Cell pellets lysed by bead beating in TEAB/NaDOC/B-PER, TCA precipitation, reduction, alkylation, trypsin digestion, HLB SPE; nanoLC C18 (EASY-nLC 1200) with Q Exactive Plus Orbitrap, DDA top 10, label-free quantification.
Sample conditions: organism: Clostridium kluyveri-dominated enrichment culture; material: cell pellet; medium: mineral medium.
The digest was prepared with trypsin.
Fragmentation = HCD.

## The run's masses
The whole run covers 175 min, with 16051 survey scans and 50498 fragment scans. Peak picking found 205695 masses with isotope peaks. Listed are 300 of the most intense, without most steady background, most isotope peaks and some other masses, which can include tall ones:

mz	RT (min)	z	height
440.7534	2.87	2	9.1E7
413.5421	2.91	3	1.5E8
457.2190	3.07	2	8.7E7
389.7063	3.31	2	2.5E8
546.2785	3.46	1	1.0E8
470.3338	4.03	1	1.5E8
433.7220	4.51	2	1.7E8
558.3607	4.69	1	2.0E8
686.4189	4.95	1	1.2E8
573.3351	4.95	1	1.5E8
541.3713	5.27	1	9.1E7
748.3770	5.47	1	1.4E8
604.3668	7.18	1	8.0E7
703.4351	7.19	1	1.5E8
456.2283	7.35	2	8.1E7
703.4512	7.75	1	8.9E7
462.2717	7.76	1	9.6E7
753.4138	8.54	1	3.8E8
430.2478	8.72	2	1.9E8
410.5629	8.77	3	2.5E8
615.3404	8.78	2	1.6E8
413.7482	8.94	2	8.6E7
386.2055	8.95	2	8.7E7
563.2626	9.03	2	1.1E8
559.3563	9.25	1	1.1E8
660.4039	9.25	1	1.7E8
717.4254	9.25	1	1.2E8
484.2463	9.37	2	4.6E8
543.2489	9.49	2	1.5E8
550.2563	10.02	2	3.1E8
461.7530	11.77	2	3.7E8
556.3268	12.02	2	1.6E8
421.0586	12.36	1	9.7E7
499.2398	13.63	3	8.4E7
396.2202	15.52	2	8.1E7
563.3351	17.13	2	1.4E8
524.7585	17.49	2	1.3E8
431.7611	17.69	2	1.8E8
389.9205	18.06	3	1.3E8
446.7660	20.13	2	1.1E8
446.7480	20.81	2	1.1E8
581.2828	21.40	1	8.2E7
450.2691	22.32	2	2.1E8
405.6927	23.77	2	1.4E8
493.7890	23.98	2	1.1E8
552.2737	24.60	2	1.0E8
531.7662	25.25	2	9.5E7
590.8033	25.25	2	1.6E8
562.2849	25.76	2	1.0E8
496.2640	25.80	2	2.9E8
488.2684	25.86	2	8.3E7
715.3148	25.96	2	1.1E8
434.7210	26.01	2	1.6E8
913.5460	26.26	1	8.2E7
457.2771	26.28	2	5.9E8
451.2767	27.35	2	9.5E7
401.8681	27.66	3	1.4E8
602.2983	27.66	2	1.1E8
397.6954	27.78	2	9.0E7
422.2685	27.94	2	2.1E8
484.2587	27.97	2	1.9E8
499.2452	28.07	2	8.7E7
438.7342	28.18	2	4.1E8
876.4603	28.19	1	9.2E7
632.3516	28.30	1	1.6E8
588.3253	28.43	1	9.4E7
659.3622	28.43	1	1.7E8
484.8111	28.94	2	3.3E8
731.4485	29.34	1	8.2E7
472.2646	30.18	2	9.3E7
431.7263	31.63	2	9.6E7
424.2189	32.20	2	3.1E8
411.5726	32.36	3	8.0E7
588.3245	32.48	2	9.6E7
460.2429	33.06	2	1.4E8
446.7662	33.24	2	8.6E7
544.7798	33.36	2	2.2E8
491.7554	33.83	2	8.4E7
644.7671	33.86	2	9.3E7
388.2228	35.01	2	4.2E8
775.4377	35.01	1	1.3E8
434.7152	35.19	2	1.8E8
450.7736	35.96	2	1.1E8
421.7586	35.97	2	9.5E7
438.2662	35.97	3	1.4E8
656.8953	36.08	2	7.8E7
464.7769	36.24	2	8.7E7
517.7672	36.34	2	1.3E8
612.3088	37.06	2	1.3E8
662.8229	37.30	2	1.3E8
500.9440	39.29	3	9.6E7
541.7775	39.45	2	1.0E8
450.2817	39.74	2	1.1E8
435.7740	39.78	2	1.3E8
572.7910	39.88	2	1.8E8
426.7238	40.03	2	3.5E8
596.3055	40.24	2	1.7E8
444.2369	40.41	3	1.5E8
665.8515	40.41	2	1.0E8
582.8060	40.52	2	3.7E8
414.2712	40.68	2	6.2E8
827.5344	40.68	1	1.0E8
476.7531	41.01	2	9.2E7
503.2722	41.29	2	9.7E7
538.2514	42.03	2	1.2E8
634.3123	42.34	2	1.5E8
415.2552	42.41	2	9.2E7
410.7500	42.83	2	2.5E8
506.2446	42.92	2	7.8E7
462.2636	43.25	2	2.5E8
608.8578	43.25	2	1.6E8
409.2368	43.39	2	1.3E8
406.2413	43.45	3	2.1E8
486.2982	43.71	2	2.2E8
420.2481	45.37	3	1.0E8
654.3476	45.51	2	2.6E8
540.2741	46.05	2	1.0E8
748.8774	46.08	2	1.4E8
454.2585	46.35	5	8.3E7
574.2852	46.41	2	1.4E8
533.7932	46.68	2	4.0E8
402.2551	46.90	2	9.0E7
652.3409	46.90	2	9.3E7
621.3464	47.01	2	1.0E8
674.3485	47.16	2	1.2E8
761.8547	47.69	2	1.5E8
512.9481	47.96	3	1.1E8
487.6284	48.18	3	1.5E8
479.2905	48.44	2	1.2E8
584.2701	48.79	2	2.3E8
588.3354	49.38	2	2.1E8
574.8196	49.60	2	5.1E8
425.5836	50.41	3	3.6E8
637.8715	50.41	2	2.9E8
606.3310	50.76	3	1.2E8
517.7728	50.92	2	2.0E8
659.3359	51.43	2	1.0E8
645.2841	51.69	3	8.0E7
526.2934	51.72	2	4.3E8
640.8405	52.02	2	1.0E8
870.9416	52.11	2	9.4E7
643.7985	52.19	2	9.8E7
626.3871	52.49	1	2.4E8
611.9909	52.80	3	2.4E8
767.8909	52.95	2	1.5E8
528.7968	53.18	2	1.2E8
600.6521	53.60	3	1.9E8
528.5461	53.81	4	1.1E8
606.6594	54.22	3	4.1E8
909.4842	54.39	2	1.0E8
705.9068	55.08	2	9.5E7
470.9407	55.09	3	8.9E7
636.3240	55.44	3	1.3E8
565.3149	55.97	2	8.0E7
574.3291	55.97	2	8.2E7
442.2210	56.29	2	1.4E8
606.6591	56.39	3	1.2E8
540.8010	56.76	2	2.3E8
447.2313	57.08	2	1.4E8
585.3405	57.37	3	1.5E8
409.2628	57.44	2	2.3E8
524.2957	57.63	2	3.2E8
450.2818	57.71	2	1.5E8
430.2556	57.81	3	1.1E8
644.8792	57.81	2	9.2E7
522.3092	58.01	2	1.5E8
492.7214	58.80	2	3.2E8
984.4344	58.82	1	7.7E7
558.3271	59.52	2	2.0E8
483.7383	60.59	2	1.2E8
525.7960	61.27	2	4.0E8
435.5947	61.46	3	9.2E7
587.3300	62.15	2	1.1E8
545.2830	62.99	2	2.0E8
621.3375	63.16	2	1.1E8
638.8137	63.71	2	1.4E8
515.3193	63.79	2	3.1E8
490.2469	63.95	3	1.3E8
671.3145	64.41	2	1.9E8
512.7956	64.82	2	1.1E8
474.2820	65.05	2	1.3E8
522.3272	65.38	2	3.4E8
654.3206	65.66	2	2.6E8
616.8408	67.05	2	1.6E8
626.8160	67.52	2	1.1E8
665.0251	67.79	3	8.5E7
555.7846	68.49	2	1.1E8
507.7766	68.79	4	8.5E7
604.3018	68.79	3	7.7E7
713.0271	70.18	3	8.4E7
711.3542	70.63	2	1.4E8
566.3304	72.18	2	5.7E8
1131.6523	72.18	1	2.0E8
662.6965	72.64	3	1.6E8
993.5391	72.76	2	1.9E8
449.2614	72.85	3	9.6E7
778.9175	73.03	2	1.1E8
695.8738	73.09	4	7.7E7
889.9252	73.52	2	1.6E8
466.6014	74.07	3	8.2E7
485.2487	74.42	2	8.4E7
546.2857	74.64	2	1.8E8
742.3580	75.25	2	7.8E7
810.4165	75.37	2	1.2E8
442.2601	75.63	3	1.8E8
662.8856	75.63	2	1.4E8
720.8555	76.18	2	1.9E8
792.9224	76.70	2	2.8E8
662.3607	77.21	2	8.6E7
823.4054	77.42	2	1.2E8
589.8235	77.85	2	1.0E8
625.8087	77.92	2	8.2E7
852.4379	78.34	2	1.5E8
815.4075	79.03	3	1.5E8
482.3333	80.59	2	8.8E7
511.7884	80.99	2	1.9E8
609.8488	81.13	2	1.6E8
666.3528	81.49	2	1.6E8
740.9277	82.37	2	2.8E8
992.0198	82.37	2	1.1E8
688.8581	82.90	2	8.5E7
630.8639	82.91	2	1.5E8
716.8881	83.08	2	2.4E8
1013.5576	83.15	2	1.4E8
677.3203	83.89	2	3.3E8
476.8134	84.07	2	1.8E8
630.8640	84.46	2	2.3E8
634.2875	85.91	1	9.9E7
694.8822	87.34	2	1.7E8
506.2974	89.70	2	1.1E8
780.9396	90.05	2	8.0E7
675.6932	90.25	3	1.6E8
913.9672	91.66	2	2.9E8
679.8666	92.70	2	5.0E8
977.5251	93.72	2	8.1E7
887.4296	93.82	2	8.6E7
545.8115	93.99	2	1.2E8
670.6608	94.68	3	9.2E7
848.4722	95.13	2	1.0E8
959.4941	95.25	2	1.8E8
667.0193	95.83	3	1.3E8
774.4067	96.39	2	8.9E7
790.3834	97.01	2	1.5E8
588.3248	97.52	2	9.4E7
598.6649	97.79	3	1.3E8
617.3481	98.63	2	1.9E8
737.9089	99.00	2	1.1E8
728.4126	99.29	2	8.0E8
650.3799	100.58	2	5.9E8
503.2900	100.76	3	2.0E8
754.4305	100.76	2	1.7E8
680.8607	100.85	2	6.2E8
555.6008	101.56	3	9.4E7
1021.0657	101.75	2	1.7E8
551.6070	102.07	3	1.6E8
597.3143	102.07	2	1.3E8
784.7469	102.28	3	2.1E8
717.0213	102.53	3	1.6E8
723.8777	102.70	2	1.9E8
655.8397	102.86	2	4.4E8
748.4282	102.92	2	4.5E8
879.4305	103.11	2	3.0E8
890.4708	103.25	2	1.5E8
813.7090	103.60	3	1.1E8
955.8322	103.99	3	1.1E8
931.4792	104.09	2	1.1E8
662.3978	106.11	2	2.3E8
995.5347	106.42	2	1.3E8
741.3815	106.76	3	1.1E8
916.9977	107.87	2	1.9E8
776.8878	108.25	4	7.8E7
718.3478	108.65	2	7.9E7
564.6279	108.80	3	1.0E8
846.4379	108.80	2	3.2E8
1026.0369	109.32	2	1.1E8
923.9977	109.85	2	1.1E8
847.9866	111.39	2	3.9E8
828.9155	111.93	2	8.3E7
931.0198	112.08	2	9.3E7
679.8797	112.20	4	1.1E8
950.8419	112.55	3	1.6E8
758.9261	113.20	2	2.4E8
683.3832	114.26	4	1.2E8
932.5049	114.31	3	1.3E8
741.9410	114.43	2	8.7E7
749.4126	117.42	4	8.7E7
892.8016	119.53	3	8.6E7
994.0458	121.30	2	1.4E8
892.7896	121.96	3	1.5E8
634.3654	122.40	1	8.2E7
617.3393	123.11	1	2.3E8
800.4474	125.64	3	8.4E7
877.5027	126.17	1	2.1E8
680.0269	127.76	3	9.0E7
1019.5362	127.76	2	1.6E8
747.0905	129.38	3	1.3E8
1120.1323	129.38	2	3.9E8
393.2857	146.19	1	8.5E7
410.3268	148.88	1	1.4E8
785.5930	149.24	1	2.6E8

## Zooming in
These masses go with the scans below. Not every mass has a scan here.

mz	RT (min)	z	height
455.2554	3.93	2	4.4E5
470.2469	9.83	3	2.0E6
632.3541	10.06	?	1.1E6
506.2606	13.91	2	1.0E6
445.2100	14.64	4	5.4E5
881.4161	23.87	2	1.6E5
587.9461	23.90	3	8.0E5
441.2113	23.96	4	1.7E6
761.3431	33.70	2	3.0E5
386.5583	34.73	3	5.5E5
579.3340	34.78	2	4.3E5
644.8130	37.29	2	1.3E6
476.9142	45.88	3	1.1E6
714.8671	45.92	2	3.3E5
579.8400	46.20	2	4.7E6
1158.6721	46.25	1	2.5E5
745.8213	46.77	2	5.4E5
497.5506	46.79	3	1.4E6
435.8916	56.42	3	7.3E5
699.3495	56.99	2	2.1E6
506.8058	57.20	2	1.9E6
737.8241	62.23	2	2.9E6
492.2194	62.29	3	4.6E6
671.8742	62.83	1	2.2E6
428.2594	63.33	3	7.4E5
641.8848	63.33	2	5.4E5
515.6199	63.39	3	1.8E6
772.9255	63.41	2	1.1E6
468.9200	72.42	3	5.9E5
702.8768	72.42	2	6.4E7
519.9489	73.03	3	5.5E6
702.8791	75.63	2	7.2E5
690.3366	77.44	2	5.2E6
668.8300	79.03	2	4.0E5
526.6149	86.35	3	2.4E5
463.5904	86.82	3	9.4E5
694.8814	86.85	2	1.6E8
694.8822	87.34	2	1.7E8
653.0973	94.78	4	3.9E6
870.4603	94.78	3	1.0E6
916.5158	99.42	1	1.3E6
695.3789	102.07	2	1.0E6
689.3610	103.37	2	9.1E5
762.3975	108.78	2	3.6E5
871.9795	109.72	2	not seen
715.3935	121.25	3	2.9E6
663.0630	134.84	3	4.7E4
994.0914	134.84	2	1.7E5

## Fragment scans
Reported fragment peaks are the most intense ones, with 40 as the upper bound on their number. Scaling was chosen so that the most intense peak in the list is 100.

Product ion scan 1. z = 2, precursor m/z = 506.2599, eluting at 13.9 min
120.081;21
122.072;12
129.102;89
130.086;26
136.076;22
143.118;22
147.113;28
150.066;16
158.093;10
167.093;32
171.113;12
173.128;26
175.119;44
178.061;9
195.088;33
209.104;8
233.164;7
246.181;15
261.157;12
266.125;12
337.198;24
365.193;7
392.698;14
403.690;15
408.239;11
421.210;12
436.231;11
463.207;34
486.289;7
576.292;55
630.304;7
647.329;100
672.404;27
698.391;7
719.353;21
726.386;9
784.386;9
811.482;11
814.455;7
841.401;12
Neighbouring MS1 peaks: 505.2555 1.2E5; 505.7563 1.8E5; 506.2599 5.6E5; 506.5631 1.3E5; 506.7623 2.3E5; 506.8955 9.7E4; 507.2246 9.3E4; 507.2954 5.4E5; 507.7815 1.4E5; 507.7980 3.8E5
Suggested sequence: GLGHAIGC(cam)AR [99%]
Fragment annotation:
175.12 y1+
463.21 y4+
576.29 y5+
647.33 y6+
784.39 y7+
392.70 y7++
841.40 y8+
421.21 y8++
171.11 b2+
365.19 b4+
436.23 b5+
158.09 y1-NH3+
630.30 y6-NH3+
143.12 a2+
337.20 a4+
167.09 int(GH-CO)
195.09 int(GH)
209.10 int(HA)
266.13 int(GHA)

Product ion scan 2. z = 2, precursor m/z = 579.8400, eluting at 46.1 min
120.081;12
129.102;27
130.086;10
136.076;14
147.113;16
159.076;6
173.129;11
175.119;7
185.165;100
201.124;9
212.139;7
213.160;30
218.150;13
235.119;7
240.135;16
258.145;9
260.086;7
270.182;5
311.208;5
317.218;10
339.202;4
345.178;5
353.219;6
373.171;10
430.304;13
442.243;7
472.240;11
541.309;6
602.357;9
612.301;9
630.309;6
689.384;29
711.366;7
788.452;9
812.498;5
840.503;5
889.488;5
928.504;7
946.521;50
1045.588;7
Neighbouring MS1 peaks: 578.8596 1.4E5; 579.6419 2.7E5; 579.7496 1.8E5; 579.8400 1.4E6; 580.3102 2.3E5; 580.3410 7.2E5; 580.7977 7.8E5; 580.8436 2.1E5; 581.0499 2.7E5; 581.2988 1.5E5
Suggested sequence: IVGTVSGDLVAK [99%]
Fragment annotation:
147.11 y1+
218.15 y2+
317.22 y3+
430.30 y4+
602.36 y6+
689.38 y7+
788.45 y8+
946.52 y10+
1045.59 y11+
213.16 b2+
270.18 b3+
129.10 y1-H2O+
130.09 y1-NH3+
201.12 y2-NH3+
928.50 y10-H2O+
353.22 b4-H2O+
711.37 b8-H2O+
185.17 a2+
159.08 int(GT)
240.14 int(VGT-H2O)
258.15 int(VGT)
260.09 int(SGD)
345.18 int(GTVS)
373.17 int(SGDL)

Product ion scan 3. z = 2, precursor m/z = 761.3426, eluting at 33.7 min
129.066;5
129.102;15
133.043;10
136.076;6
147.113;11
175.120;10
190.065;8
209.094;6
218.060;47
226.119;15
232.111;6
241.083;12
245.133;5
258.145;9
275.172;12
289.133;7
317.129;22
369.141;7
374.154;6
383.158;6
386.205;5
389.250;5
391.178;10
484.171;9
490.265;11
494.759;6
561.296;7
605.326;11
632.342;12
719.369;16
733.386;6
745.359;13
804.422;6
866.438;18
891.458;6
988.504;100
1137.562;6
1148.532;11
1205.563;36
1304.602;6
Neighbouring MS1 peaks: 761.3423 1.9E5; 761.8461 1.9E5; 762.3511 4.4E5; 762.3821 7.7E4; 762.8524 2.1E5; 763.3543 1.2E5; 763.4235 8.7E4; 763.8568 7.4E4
Suggested sequence: GC(cam)VGC(cam)PSAQSETLR [99%]
Fragment annotation:
175.12 y1+
389.25 y3+
605.33 y5+
733.39 y6+
804.42 y7+
891.46 y8+
988.50 y9+
494.76 y9++
1148.53 y10+
1205.56 y11+
218.06 b2+
317.13 b3+
374.15 b4+
190.07 a2+
289.13 a3+
133.04 immonium C(cam)

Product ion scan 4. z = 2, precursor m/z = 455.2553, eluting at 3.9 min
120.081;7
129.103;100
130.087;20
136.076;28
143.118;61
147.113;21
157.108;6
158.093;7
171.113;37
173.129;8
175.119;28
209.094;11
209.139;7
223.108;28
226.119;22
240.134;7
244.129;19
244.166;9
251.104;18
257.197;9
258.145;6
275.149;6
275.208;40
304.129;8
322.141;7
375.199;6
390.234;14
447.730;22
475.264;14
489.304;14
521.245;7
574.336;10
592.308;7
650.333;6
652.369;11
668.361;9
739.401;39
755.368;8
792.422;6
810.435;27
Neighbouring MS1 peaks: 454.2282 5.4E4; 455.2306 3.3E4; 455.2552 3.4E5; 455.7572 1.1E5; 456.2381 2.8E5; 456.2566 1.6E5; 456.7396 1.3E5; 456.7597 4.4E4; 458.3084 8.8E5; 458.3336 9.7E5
Suggested sequence: VASYVDKK [99%]
Fragment annotation:
147.11 y1+
275.21 y2+
390.23 y3+
489.30 y4+
652.37 y5+
739.40 y6+
810.44 y7+
171.11 b2+
258.15 b3+
129.10 y1-H2O+
130.09 y1-NH3+
257.20 y2-H2O+
792.42 y7-H2O+
240.13 b3-H2O+
143.12 a2+
223.11 int(SY-CO)
244.13 int(DK)
251.10 int(SY)
304.13 int(ASY-H2O)
322.14 int(ASY)
136.08 immonium Y

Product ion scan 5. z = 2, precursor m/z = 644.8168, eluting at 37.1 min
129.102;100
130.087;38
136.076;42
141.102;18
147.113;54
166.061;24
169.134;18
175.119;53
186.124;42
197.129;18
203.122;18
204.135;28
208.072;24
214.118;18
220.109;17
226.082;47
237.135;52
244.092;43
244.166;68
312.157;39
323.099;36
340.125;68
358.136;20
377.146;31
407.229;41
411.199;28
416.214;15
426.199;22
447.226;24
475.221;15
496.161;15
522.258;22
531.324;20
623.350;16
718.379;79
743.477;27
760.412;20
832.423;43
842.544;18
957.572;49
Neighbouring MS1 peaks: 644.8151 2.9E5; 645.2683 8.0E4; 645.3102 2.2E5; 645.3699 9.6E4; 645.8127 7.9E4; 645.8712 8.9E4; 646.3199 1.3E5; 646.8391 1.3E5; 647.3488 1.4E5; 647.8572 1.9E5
Suggested sequence: ENNVNPVDYPK [90%]
Fragment annotation:
147.11 y1+
244.17 y2+
407.23 y3+
522.26 y4+
718.38 y6+
832.42 y7+
244.09 b2+
358.14 b3+
129.10 y1-H2O+
130.09 y1-NH3+
226.08 b2-H2O+
340.13 b3-H2O+
169.13 int(PV-CO)
186.12 int(NV-CO)
197.13 int(PV)
214.12 int(NV)
312.16 int(PVD)
426.20 int(NPVD)
475.22 int(PVDY)
136.08 immonium Y

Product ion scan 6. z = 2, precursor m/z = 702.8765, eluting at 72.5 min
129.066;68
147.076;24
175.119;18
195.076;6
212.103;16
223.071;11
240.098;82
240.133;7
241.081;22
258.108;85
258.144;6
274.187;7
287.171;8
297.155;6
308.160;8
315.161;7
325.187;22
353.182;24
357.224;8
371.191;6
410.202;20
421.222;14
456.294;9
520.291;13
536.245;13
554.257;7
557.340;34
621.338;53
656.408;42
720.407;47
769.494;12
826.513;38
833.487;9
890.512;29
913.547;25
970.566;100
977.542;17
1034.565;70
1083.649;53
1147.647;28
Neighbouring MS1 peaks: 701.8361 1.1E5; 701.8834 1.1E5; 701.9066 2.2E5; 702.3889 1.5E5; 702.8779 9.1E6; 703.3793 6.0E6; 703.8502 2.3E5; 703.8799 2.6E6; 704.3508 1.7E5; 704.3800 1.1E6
Suggested sequence: EQIGSGLVTVM(ox)VR [99%]
Fragment annotation:
175.12 y1+
274.19 y2+
421.22 y3+
520.29 y4+
621.34 y5+
720.41 y6+
833.49 y7+
890.51 y8+
977.54 y9+
1034.57 y10+
1147.65 y11+
258.11 b2+
371.19 b3+
357.22 y3-CH4SO+
456.29 y4-CH4SO+
557.34 y5-CH4SO+
656.41 y6-CH4SO+
769.49 y7-CH4SO+
826.51 y8-CH4SO+
913.55 y9-CH4SO+
970.57 y10-CH4SO+
1083.65 y11-CH4SO+
240.10 b2-H2O+
241.08 b2-NH3+
353.18 b3-H2O+
410.20 b4-H2O+
554.26 b6-H2O+
240.13 int(IGS-H2O)
258.14 int(IGS)

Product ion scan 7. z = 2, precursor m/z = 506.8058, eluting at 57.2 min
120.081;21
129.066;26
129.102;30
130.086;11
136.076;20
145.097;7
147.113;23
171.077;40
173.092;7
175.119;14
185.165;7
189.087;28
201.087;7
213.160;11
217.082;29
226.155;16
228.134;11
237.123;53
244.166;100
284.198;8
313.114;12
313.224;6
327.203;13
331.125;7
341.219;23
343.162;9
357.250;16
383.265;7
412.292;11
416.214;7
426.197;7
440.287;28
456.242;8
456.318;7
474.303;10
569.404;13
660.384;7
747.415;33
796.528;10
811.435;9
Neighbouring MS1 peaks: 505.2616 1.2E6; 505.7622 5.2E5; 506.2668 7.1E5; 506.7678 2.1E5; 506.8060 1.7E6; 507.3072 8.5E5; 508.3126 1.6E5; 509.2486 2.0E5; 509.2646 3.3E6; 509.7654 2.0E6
Suggested sequence: TN(deam)GGIIVIPK [98%]
Fragment annotation:
147.11 y1+
244.17 y2+
357.25 y3+
456.32 y4+
569.40 y5+
796.53 y8+
217.08 b2+
331.13 b4+
129.10 y1-H2O+
130.09 y1-NH3+
226.16 y2-H2O+
313.11 b4-H2O+
426.20 b5-H2O+
189.09 a2+
228.13 int(GGI)
284.20 int(GII)
341.22 int(GGII)
343.16 int(N(deam)GGI)
383.27 int(GIIV)

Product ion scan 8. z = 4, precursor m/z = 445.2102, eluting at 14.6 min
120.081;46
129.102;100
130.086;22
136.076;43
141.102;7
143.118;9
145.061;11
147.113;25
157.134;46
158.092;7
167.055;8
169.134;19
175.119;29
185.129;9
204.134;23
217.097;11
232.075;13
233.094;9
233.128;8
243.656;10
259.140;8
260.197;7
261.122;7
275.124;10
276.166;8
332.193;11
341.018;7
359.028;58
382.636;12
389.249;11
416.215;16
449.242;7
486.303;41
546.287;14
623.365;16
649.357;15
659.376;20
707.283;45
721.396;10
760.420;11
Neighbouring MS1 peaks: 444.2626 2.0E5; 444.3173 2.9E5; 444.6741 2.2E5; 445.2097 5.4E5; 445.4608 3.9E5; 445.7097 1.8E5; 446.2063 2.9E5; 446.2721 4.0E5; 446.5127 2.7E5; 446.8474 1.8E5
Suggested sequence: SGN(deam)FNNM(ox)VHHHPITR [30%] or SGNFN(deam)NM(ox)VHHHPITR [30%] or SGNFNN(deam)M(ox)VHHHPITR [25%]
Fragment annotation, taking the likeliest candidate:
175.12 y1+
276.17 y2+
389.25 y3+
486.30 y4+
243.66 y4++
623.37 y5+
760.42 y6+
449.24 y7++
145.06 b2+
158.09 y1-NH3+
259.14 y2-NH3+
120.08 immonium F

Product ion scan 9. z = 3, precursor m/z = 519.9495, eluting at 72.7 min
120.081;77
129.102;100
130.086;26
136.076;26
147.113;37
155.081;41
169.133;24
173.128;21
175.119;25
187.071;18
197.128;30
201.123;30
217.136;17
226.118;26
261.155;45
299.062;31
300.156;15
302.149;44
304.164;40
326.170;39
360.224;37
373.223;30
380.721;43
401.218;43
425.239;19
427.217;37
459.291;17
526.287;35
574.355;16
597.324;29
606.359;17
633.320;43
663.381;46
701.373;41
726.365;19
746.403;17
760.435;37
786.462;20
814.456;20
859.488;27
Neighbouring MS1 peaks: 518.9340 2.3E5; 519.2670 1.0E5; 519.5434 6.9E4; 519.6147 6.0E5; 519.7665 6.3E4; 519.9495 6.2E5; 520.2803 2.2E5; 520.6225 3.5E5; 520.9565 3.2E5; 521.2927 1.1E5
Suggested sequence: TPVEVAEAPGFVVNK isolated at M+1 [98%]
Fragment annotation:
147.11 y1+
261.16 y2+
360.22 y3+
459.29 y4+
606.36 y5+
663.38 y6+
760.44 y7+
380.72 y7++
427.22 b4+
526.29 b5+
597.32 b6+
726.37 b7+
129.10 y1-H2O+
130.09 y1-NH3+
226.12 int(APG)
300.16 int(EVA)
302.15 int(PGF)
304.16 int(GFV)
326.17 int(PVE)
401.22 int(PGFV)
425.24 int(PVEV)
120.08 immonium F

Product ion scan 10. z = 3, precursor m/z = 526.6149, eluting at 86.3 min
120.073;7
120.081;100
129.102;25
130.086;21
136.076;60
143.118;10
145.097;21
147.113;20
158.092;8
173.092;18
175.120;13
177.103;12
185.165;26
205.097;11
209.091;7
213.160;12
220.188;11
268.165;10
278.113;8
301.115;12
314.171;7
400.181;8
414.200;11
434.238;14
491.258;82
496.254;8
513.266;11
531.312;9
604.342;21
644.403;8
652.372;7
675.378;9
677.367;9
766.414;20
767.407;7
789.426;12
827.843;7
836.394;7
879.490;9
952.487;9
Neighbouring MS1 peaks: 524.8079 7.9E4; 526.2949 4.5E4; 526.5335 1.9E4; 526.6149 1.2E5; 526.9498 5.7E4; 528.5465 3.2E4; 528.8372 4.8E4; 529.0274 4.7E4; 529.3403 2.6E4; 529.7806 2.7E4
Suggested sequence: VINDAIYNALGASTR [99%]
Fragment annotation:
175.12 y1+
434.24 y4+
491.26 y5+
604.34 y6+
675.38 y7+
952.49 y9+
213.16 b2+
513.27 b5+
789.43 b7+
158.09 y1-NH3+
185.17 a2+
278.11 int(YN)
301.12 int(NDA)
414.20 int(INDA)
136.08 immonium Y

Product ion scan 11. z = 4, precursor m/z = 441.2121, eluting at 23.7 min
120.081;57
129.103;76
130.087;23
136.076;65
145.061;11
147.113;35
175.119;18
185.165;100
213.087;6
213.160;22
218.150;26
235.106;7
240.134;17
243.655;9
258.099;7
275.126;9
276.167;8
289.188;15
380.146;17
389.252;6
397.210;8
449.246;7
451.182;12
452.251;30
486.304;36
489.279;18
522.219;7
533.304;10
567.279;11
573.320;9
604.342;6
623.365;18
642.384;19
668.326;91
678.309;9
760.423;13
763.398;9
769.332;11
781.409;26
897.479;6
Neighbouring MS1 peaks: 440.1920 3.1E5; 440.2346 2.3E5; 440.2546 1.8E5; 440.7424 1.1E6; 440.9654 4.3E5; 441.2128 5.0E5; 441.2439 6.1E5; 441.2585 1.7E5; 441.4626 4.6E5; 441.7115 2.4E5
Suggested sequence: SGN(deam)FNNMVHHHPITR [30%] or SGNFN(deam)NMVHHHPITR [30%] or SGNFNN(deam)MVHHHPITR [25%]
Fragment annotation, taking the likeliest candidate:
175.12 y1+
276.17 y2+
389.25 y3+
486.30 y4+
243.66 y4++
623.37 y5+
760.42 y6+
897.48 y7+
449.25 y7++
145.06 b2+
120.08 immonium F

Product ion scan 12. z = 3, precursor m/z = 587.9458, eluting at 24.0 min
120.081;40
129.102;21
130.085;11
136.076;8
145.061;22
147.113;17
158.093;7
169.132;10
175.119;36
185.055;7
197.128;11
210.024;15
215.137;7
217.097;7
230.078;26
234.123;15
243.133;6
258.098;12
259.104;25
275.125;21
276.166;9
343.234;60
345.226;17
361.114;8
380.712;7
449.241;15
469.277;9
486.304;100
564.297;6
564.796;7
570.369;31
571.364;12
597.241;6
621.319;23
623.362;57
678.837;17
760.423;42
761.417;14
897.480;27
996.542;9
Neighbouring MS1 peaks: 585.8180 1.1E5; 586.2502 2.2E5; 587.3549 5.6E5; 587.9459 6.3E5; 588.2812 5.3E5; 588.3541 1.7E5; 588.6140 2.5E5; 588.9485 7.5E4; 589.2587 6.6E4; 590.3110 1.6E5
Suggested sequence: SGNFN(deam)NMVHHHPITR [85%]
Fragment annotation:
175.12 y1+
276.17 y2+
486.30 y4+
623.36 y5+
760.42 y6+
380.71 y6++
897.48 y7+
449.24 y7++
996.54 y8+
564.30 y9++
621.32 y10++
678.84 y11++
145.06 b2+
259.10 b3+
158.09 y1-NH3+
469.28 y4-NH3+
197.13 int(IT-H2O)
215.14 int(IT)
230.08 int(N(deam)N)
275.13 int(HH)
120.08 immonium F
564.80 y9++ M+1

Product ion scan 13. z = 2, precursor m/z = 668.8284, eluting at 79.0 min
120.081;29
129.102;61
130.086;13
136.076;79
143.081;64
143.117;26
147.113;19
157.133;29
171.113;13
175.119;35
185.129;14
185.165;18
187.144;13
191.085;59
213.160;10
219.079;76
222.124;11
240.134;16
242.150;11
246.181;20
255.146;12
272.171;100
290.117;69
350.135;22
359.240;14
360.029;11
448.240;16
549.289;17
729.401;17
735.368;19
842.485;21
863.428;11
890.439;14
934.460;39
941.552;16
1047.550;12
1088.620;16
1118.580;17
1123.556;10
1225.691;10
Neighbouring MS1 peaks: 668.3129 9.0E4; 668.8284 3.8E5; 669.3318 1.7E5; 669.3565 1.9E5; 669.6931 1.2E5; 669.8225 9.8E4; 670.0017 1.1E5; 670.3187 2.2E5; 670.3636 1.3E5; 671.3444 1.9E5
Suggested sequence: SMAIAQWTSDVK [90%]
Fragment annotation:
147.11 y1+
246.18 y2+
448.24 y4+
549.29 y5+
735.37 y6+
863.43 y7+
934.46 y8+
1047.55 y9+
1118.58 y10+
219.08 b2+
290.12 b3+
129.10 y1-H2O+
130.09 y1-NH3+
191.09 a2+

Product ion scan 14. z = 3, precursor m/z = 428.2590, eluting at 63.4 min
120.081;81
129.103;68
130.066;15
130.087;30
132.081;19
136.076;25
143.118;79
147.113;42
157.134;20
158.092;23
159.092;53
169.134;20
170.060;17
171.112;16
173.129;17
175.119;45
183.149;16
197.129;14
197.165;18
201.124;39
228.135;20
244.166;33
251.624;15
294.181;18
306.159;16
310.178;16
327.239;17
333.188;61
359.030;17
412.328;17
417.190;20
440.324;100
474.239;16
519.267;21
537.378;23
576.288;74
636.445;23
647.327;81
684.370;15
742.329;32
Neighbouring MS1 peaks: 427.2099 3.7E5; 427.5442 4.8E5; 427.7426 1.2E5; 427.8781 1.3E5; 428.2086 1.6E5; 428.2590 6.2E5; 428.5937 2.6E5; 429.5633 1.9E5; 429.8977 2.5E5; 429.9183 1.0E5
Suggested sequence: KVVIPVAGWGTR [99%]
Fragment annotation:
175.12 y1+
333.19 y3+
519.27 y4+
576.29 y5+
647.33 y6+
327.24 b3+
440.32 b4+
537.38 b5+
636.45 b6+
158.09 y1-NH3+
251.62 y4-NH3++
412.33 a4+
143.12 int(VA-CO)
169.13 int(PV-CO)
171.11 int(VA)
197.13 int(PV)
228.14 int(VAG)
159.09 immonium W

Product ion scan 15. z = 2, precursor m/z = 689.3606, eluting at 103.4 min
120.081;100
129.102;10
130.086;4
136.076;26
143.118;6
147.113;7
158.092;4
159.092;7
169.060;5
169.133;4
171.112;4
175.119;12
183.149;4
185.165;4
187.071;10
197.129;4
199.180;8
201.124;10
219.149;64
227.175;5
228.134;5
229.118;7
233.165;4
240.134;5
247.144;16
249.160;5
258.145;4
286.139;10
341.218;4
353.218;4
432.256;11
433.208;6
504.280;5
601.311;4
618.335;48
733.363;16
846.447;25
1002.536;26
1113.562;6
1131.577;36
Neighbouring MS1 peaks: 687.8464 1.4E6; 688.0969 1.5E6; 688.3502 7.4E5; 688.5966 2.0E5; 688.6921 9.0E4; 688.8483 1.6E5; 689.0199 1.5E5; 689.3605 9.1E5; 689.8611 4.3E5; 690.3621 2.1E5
Suggested sequence: FVEGVIDWGLSR [99%]
Fragment annotation:
175.12 y1+
432.26 y4+
618.34 y5+
733.36 y6+
846.45 y7+
1002.54 y9+
1131.58 y10+
247.14 b2+
433.21 b4+
158.09 y1-NH3+
601.31 y5-NH3+
1113.56 y10-H2O+
219.15 a2+
143.12 int(GL-CO)
169.06 int(EG-H2O)
171.11 int(GL)
187.07 int(EG)
201.12 int(LS)
229.12 int(VE)
240.13 int(GLS-H2O)
258.15 int(GLS)
286.14 int(VEG)
120.08 immonium F
159.09 immonium W

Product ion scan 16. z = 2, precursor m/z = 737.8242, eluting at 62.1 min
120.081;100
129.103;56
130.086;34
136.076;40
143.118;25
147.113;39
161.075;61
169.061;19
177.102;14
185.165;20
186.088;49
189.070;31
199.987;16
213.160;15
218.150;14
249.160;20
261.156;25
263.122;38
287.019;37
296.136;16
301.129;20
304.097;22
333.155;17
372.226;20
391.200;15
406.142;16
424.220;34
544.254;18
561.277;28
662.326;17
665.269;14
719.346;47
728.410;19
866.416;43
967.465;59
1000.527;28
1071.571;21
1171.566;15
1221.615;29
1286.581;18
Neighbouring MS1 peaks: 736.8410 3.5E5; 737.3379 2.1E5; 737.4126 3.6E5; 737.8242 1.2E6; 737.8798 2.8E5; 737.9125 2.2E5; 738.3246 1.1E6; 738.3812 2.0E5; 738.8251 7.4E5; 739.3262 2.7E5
Suggested sequence: GMDGFTFGTHYNK [99%]
Fragment annotation:
147.11 y1+
261.16 y2+
424.22 y3+
561.28 y4+
662.33 y5+
719.35 y6+
866.42 y7+
967.47 y8+
1286.58 y11+
189.07 b2+
304.10 b3+
129.10 y1-H2O+
130.09 y1-NH3+
544.25 y4-NH3+
161.08 a2+
296.14 int(GTH)
301.13 int(HY)
120.08 immonium F
136.08 immonium Y

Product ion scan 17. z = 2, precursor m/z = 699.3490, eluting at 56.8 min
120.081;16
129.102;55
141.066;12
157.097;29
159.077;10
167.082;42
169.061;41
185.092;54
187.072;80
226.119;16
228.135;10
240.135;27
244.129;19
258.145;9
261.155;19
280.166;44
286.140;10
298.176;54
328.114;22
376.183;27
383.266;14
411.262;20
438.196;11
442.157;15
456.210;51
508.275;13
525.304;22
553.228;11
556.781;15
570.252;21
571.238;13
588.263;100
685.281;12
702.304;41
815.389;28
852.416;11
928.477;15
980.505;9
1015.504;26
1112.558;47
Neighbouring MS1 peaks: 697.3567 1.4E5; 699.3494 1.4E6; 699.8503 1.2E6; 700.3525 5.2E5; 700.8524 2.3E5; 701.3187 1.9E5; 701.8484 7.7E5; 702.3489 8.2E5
Suggested sequence: EGVPSIINPDDKN [99%]
Fragment annotation:
261.16 y2+
376.18 y3+
588.26 y5+
702.30 y6+
815.39 y7+
928.48 y8+
1015.50 y9+
1112.56 y10+
556.78 y10++
187.07 b2+
286.14 b3+
244.13 y2-NH3+
570.25 y5-H2O+
571.24 y5-NH3+
685.28 y6-NH3+
169.06 b2-H2O+
159.08 a2+
258.15 a3+
129.10 int(GV-CO)
157.10 int(GV)
167.08 int(PS-H2O)
185.09 int(PS)
228.14 int(IN)
280.17 int(PSI-H2O)
298.18 int(PSI)
328.11 int(PDD)
411.26 int(PSII)
442.16 int(NPDD)
456.21 int(PDDK)
525.30 int(PSIIN)

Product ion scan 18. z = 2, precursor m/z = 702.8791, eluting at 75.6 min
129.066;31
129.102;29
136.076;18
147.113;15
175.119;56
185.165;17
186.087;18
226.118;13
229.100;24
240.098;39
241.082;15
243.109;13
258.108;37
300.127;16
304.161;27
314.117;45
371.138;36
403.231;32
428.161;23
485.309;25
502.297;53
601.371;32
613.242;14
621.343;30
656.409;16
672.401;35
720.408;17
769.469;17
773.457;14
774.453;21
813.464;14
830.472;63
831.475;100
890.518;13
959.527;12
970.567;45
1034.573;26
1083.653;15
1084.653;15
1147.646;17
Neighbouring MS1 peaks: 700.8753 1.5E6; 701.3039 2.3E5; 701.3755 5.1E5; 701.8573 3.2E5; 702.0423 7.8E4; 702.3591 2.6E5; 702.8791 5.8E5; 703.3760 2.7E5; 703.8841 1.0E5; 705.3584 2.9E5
Same precursor as scan 6, but 3 min later. The peaks in common include that scan's b2+, y1+, y5+, y6+, y8+, y10+ and y11+.
Suggested sequence: EQIGSGLVTVM(ox)VR [99%]
Fragment annotation:
175.12 y1+
621.34 y5+
720.41 y6+
890.52 y8+
1034.57 y10+
1147.65 y11+
258.11 b2+
656.41 y6-CH4SO+
959.53 y9-H2O+
970.57 y10-CH4SO+
1083.65 y11-CH4SO+
240.10 b2-H2O+
241.08 b2-NH3+
1084.65 y11-CH4SO+ M+1

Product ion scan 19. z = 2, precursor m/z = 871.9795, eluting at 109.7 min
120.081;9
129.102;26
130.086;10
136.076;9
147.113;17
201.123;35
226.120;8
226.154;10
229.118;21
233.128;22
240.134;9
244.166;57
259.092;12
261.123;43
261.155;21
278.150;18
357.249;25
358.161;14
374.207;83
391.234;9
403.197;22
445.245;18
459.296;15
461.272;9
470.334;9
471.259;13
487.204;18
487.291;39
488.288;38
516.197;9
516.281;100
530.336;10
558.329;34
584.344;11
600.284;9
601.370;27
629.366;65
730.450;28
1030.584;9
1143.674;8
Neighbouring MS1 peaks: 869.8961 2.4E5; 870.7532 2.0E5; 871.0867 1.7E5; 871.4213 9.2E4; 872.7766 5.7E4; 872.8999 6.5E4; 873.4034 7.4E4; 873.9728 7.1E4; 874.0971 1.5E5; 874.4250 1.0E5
Suggested sequence: DLEELLDKVNITVNK [99%]
Fragment annotation:
147.11 y1+
261.16 y2+
461.27 y4+
1030.58 y9+
1143.67 y10+
229.12 b2+
358.16 b3+
487.20 b4+
600.28 b5+
129.10 y1-H2O+
130.09 y1-NH3+
201.12 a2+

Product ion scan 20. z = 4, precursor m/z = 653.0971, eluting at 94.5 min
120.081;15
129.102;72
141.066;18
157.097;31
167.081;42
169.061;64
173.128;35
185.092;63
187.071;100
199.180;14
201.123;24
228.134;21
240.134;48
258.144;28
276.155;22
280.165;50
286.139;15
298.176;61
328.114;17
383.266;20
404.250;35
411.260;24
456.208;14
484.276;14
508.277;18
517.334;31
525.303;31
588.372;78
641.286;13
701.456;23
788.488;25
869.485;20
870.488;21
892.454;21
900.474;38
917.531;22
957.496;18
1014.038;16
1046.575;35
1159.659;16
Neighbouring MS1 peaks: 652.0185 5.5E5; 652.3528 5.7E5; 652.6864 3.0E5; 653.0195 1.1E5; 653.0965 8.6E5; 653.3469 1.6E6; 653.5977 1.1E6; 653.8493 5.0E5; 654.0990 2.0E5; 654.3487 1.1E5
Suggested sequence: EGVPSIINPDDKNALEESIALKEK [99%]
Fragment annotation:
276.16 y2+
404.25 y3+
517.33 y4+
588.37 y5+
701.46 y6+
788.49 y7+
917.53 y8+
1046.58 y9+
1159.66 y10+
900.47 y16++
957.50 y17++
1014.04 y18++
187.07 b2+
286.14 b3+
129.10 y1-H2O+
169.06 b2-H2O+
258.14 a3+
157.10 int(GV)
167.08 int(PS-H2O)
173.13 int(SI-CO)
185.09 int(PS)
201.12 int(SI)
228.13 int(IN)
280.17 int(PSI-H2O)
298.18 int(PSI)
328.11 int(PDD)
411.26 int(PSII)
456.21 int(PDDK)
525.30 int(PSIIN)
641.29 int(PDDKNA)

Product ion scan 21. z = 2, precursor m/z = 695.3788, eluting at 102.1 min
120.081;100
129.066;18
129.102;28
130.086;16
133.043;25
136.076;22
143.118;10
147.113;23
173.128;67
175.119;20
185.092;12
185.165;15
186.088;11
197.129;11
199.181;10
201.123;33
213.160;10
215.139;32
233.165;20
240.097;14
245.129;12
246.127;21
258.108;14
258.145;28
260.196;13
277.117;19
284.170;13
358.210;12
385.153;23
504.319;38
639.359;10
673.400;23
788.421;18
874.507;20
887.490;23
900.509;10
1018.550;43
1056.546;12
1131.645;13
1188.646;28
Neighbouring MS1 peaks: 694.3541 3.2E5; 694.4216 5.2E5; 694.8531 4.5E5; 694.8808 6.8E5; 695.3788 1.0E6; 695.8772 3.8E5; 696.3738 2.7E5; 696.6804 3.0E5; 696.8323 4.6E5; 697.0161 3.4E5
Suggested sequence: TVGLMVDSLLGQR isolated at M+1 [99%]
Fragment annotation:
175.12 y1+
673.40 y6+
788.42 y7+
887.49 y8+
1018.55 y9+
1188.65 y11+
201.12 b2+
258.15 b3+
173.13 a2+

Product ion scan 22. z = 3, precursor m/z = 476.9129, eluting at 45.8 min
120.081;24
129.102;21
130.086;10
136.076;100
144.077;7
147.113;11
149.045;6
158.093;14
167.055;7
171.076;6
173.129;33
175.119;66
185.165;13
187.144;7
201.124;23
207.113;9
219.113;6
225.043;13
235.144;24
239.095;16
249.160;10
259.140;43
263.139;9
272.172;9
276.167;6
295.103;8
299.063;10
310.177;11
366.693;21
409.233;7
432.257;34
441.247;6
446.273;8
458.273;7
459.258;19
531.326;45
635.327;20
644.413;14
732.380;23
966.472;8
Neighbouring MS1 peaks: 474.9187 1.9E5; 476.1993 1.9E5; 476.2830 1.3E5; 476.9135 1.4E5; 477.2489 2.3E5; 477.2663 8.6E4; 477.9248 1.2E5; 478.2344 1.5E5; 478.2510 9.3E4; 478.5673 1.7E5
Suggested sequence: VYSIYAPPEHPR [99%]
Fragment annotation:
175.12 y1+
272.17 y2+
409.23 y3+
635.33 y5+
732.38 y6+
366.69 y6++
966.47 y8+
263.14 b2+
158.09 y1-NH3+
235.14 a2+
173.13 int(SI-CO)
201.12 int(SI)
136.08 immonium Y

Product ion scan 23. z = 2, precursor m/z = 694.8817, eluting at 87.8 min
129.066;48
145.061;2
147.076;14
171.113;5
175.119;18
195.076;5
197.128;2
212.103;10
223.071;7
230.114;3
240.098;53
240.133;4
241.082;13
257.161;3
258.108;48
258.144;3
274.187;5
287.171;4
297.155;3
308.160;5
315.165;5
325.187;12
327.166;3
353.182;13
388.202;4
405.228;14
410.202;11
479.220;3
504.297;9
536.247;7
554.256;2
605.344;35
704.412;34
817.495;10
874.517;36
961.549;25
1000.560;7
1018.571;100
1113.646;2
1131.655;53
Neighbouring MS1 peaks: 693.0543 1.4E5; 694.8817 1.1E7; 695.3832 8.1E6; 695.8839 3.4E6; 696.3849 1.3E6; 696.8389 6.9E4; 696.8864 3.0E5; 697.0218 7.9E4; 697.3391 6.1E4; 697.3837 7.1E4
Relative to scan 6, this peptide measures about 15.99 Da lighter. The peaks in common include scan 6's b2+, y1+ and y2+. Moved by the same mass: scan 6's y3+ to 405.23, y4+ to 504.30, y5+ to 605.34, y6+ to 704.41, y7+ to 817.50.
Suggested sequence: EQIGSGLVTVMVR [99%]
Fragment annotation:
175.12 y1+
274.19 y2+
405.23 y3+
504.30 y4+
605.34 y5+
704.41 y6+
817.50 y7+
874.52 y8+
961.55 y9+
1018.57 y10+
1131.66 y11+
258.11 b2+
257.16 y2-NH3+
388.20 y3-NH3+
1000.56 y10-H2O+
1113.65 y11-H2O+
240.10 b2-H2O+
241.08 b2-NH3+
353.18 b3-H2O+
410.20 b4-H2O+
554.26 b6-H2O+
230.11 a2+
145.06 int(GS)
171.11 int(IG)
240.13 int(IGS-H2O)
258.14 int(IGS)
315.17 int(IGSG)

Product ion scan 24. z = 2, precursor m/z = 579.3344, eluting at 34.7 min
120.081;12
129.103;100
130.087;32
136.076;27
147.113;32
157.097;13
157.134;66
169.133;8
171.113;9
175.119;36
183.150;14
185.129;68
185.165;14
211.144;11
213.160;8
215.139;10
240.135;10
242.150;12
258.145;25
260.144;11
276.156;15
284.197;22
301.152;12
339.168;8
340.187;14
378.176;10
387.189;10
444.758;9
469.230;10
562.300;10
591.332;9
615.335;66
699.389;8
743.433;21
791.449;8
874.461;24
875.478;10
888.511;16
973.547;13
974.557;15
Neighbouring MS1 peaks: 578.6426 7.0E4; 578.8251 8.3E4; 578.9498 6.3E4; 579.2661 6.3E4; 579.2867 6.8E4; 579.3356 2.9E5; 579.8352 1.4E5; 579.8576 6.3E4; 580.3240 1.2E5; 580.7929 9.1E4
Suggested sequence: ALVMKPLEEK [99%]
Fragment annotation:
147.11 y1+
276.16 y2+
615.34 y5+
743.43 y6+
874.46 y7+
973.55 y8+
185.13 b2+
284.20 b3+
129.10 y1-H2O+
130.09 y1-NH3+
258.15 y2-H2O+
387.19 y3-H2O+
157.13 a2+
183.15 int(PL-CO)
185.17 int(LV-CO)
211.14 int(PL)
213.16 int(LV)
260.14 int(MK)
340.19 int(PLE)
469.23 int(PLEE)
974.56 y8+ M+1

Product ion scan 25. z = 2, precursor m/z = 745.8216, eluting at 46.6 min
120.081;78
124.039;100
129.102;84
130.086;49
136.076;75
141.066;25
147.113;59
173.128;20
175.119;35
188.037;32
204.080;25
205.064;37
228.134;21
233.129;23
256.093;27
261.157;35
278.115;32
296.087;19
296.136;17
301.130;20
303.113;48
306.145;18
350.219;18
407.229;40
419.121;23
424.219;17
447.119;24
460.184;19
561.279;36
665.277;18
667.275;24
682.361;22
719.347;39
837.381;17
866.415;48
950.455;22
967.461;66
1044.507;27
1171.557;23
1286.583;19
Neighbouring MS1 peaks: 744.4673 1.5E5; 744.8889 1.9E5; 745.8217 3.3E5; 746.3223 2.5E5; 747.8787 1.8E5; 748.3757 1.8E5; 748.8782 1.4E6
Relative to scan 16, the neutral mass is about 15.99 Da heavier. The peaks in common include scan 16's y1+, y2+, y3+, y4+, y6+, y7+, y8+ and y11+. Shifted by that mass: scan 16's b2+ to 205.06.
Suggested sequence: GM(ox)DGFTFGTHYNK [99%]
Fragment annotation:
147.11 y1+
261.16 y2+
424.22 y3+
561.28 y4+
719.35 y6+
866.42 y7+
967.46 y8+
1171.56 y10+
1286.58 y11+
205.06 b2+
129.10 y1-H2O+
130.09 y1-NH3+
141.07 b2-CH4SO+
256.09 b3-CH4SO+
460.18 b5-CH4SO+
278.12 int(YN)
296.14 int(GTH)
301.13 int(HY)
306.15 int(GFT)
120.08 immonium F
136.08 immonium Y

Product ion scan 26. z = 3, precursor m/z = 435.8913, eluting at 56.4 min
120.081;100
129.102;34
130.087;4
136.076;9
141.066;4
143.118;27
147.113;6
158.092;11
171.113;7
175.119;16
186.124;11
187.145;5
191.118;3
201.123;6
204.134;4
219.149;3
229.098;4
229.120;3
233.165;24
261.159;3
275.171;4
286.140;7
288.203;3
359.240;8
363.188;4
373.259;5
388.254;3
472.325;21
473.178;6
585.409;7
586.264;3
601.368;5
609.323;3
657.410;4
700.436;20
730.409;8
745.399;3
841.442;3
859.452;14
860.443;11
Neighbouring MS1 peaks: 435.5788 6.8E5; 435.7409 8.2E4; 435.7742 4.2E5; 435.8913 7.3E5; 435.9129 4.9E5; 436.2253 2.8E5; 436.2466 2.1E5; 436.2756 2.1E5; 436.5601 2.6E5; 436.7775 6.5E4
Suggested sequence: NAFIDGYHIAGK [90%]
Fragment annotation:
147.11 y1+
204.13 y2+
275.17 y3+
388.25 y4+
745.40 y7+
129.10 y1-H2O+
130.09 y1-NH3+
186.12 y2-H2O+
158.09 a2+
286.14 int(IDG)
473.18 int(DGYH)
120.08 immonium F
136.08 immonium Y
Likely interfering peptide: FLGKEEELALR [z=3] - y1+ 175.12, b2+ 261.16, y2+ 288.20, y3+ 359.24, y4+ 472.33, y5+ 601.37, y6+ 730.41, y7+ 859.45

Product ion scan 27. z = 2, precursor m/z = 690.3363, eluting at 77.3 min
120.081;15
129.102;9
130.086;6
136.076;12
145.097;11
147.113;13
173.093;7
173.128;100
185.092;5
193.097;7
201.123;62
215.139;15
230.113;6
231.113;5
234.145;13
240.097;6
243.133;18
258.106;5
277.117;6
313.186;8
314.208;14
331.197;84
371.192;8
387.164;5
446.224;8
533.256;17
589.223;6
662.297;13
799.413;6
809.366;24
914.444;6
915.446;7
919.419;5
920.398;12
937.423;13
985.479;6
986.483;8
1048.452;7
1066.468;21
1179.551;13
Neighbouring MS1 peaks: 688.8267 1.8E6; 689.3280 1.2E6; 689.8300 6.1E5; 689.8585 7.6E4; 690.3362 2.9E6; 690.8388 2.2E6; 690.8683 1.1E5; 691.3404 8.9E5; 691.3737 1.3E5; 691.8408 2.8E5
Suggested sequence: SLLEQFESDPSK [99%]
Fragment annotation:
147.11 y1+
234.15 y2+
331.20 y3+
446.22 y4+
533.26 y5+
662.30 y6+
809.37 y7+
937.42 y8+
1066.47 y9+
1179.55 y10+
201.12 b2+
314.21 b3+
129.10 y1-H2O+
130.09 y1-NH3+
313.19 y3-H2O+
919.42 y8-H2O+
920.40 y8-NH3+
1048.45 y9-H2O+
173.13 a2+
185.09 int(PS)
215.14 int(LE-CO)
230.11 int(EQ-CO)
240.10 int(EQ-H2O)
243.13 int(LE)
258.11 int(EQ)
277.12 int(FE)
371.19 int(LEQ)
120.08 immonium F

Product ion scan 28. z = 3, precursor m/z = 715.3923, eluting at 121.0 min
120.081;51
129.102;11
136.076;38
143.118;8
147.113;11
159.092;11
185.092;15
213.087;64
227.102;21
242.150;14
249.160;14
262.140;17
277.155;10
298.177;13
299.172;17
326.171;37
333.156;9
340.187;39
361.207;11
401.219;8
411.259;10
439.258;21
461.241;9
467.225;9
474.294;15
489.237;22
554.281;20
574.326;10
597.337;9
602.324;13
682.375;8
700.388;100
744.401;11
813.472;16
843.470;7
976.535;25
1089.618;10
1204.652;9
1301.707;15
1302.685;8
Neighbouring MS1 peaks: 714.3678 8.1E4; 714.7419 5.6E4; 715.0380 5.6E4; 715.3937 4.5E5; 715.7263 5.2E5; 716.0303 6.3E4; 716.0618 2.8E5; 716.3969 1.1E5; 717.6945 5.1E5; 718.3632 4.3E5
Suggested sequence: IQGIGAGFVPDIYIPELVDK [99%]
Fragment annotation:
147.11 y1+
262.14 y2+
361.21 y3+
474.29 y4+
700.39 y6+
813.47 y7+
976.54 y8+
1089.62 y9+
1204.65 y10+
1301.71 y11+
242.15 b2+
299.17 b3+
597.34 b7+
744.40 b8+
843.47 b9+
129.10 y1-H2O+
682.38 y6-H2O+
185.09 int(PD-CO)
213.09 int(PD)
227.10 int(PE)
249.16 int(IY-CO)
277.16 int(IY)
326.17 int(PDI)
333.16 int(GAGF)
340.19 int(IPE)
401.22 int(GFVP)
439.26 int(PELV)
489.24 int(PDIY)
554.28 int(PELVD)
120.08 immonium F
136.08 immonium Y

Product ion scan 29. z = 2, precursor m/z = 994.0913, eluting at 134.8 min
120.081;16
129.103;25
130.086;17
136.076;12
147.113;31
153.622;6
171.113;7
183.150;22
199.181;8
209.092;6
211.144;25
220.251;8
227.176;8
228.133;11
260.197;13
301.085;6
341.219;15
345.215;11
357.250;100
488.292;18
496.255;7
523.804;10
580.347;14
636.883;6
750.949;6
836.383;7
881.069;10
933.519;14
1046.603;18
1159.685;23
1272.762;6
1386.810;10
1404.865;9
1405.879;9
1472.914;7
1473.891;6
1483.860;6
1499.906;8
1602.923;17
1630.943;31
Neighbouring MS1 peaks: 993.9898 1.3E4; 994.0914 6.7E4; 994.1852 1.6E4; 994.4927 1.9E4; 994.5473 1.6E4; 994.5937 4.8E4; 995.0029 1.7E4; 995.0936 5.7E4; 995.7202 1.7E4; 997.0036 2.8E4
Suggested sequence: (pyro)-QDIRPLNIIILNLMPLK [99%]
Fragment annotation:
147.11 y1+
260.20 y2+
357.25 y3+
488.29 y4+
881.07 y15++
496.26 b4+
933.52 b8+
1046.60 b9+
523.80 b9++
1159.69 b10+
580.35 b10++
1272.76 b11+
636.88 b11++
1386.81 b12+
1499.91 b13+
1630.94 b14+
129.10 y1-H2O+
130.09 y1-NH3+
183.15 int(PL-CO)
199.18 int(II-CO)
211.14 int(PL)
227.18 int(II)
228.13 int(LN)
341.22 int(LNI)

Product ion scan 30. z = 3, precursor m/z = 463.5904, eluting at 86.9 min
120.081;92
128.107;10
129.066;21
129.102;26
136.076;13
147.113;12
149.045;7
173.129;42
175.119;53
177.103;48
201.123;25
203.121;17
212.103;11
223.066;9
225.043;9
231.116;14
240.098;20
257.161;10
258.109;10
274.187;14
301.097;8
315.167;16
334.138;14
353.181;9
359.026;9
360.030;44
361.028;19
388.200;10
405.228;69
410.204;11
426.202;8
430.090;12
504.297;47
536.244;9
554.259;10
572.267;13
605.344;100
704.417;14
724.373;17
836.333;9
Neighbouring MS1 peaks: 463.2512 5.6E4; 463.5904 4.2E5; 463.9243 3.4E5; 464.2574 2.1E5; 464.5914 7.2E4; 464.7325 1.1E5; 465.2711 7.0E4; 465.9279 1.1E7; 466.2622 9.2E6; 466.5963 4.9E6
Same neutral mass as scan 23, in a different charge state. Shared peaks include scan 23's b2+, y1+, y2+, y3+, y4+, y5+ and y6+.
Suggested sequence: EQIGSGLVTVMVR [99%]
Fragment annotation:
175.12 y1+
274.19 y2+
405.23 y3+
504.30 y4+
605.34 y5+
704.42 y6+
258.11 b2+
572.27 b6+
257.16 y2-NH3+
388.20 y3-NH3+
240.10 b2-H2O+
353.18 b3-H2O+
410.20 b4-H2O+
554.26 b6-H2O+
173.13 int(VT-CO)
201.12 int(VT)
203.12 int(VM-CO)
231.12 int(VM)
315.17 int(IGSG)

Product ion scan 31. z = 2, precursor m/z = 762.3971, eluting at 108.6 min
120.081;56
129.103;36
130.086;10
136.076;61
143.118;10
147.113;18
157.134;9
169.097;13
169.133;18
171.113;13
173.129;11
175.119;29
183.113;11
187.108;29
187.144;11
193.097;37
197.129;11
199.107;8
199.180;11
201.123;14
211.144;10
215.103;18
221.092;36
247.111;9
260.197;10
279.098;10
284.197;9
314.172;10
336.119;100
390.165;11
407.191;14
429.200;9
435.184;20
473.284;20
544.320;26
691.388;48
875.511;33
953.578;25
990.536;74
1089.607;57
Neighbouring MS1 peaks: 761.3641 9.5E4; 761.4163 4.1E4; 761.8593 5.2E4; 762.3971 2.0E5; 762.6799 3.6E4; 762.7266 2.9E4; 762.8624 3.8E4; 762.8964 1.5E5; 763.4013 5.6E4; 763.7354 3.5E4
Suggested sequence: GYDVVDIAFAGGLAR [99%]
Fragment annotation:
175.12 y1+
473.28 y5+
544.32 y6+
691.39 y7+
875.51 y9+
990.54 y10+
1089.61 y11+
221.09 b2+
336.12 b3+
435.18 b4+
193.10 a2+
407.19 a4+
143.12 int(GL-CO)
171.11 int(GL)
187.11 int(DV-CO)
215.10 int(DV)
279.10 int(YD)
314.17 int(DVV)
429.20 int(DVVD)
120.08 immonium F
136.08 immonium Y

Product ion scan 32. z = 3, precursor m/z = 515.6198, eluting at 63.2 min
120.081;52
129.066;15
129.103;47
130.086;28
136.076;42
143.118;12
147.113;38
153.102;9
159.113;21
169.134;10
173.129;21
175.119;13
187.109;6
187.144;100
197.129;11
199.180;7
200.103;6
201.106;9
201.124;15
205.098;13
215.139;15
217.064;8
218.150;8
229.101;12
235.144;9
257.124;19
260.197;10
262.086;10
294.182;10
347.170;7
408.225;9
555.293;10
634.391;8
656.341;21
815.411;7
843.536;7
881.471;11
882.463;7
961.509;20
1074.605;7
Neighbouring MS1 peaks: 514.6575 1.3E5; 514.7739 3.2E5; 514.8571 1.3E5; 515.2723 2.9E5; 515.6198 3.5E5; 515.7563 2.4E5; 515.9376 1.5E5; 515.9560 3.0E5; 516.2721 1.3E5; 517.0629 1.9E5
Suggested sequence: TLGAQISTTGHFAIK [90%]
Fragment annotation:
147.11 y1+
260.20 y2+
961.51 y9+
1074.61 y10+
215.14 b2+
129.10 y1-H2O+
130.09 y1-NH3+
197.13 b2-H2O+
187.14 a2+
129.07 int(GA)
173.13 int(IS-CO)
200.10 int(AQ)
201.12 int(IS)
257.12 int(GAQ)
120.08 immonium F

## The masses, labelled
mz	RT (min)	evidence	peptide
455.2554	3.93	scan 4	VASYVDKK
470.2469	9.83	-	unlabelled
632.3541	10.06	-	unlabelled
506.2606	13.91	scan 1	GLGHAIGC(cam)AR
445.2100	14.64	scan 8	SGN(deam)FNNM(ox)VHHHPITR (uncertain)
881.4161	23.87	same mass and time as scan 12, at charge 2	SGNFN(deam)NMVHHHPITR
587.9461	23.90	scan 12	SGNFN(deam)NMVHHHPITR
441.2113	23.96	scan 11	SGN(deam)FNNMVHHHPITR (uncertain)
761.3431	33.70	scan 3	GC(cam)VGC(cam)PSAQSETLR
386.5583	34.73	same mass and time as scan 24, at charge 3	ALVMKPLEEK
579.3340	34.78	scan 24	ALVMKPLEEK
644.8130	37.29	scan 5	ENNVNPVDYPK
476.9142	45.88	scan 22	VYSIYAPPEHPR
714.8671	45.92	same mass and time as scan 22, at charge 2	VYSIYAPPEHPR
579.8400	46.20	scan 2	IVGTVSGDLVAK
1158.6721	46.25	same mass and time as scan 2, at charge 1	IVGTVSGDLVAK
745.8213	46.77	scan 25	GM(ox)DGFTFGTHYNK
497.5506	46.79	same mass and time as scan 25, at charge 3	GM(ox)DGFTFGTHYNK
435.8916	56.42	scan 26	NAFIDGYHIAGK
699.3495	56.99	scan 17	EGVPSIINPDDKN
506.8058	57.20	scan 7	TN(deam)GGIIVIPK
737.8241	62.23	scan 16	GMDGFTFGTHYNK
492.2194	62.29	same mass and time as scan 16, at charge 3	GMDGFTFGTHYNK
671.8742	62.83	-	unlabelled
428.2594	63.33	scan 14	KVVIPVAGWGTR
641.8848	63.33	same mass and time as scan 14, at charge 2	KVVIPVAGWGTR
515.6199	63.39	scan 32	TLGAQISTTGHFAIK
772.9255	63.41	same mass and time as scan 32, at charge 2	TLGAQISTTGHFAIK
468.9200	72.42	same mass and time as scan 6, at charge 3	EQIGSGLVTVM(ox)VR
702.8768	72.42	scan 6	EQIGSGLVTVM(ox)VR
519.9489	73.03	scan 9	TPVEVAEAPGFVVNK isolated at M+1
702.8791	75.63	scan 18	EQIGSGLVTVM(ox)VR
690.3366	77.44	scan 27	SLLEQFESDPSK
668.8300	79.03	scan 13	SMAIAQWTSDVK
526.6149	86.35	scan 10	VINDAIYNALGASTR
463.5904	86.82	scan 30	EQIGSGLVTVMVR
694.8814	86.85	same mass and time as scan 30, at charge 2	EQIGSGLVTVMVR
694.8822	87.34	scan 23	EQIGSGLVTVMVR
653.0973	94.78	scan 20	EGVPSIINPDDKNALEESIALKEK
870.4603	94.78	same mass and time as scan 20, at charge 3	EGVPSIINPDDKNALEESIALKEK
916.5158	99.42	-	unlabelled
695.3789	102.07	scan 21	TVGLMVDSLLGQR isolated at M+1
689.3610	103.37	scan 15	FVEGVIDWGLSR
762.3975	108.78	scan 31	GYDVVDIAFAGGLAR
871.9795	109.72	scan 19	DLEELLDKVNITVNK
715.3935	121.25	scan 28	IQGIGAGFVPDIYIPELVDK
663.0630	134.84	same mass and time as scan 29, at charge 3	(pyro)-QDIRPLNIIILNLMPLK
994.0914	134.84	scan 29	(pyro)-QDIRPLNIIILNLMPLK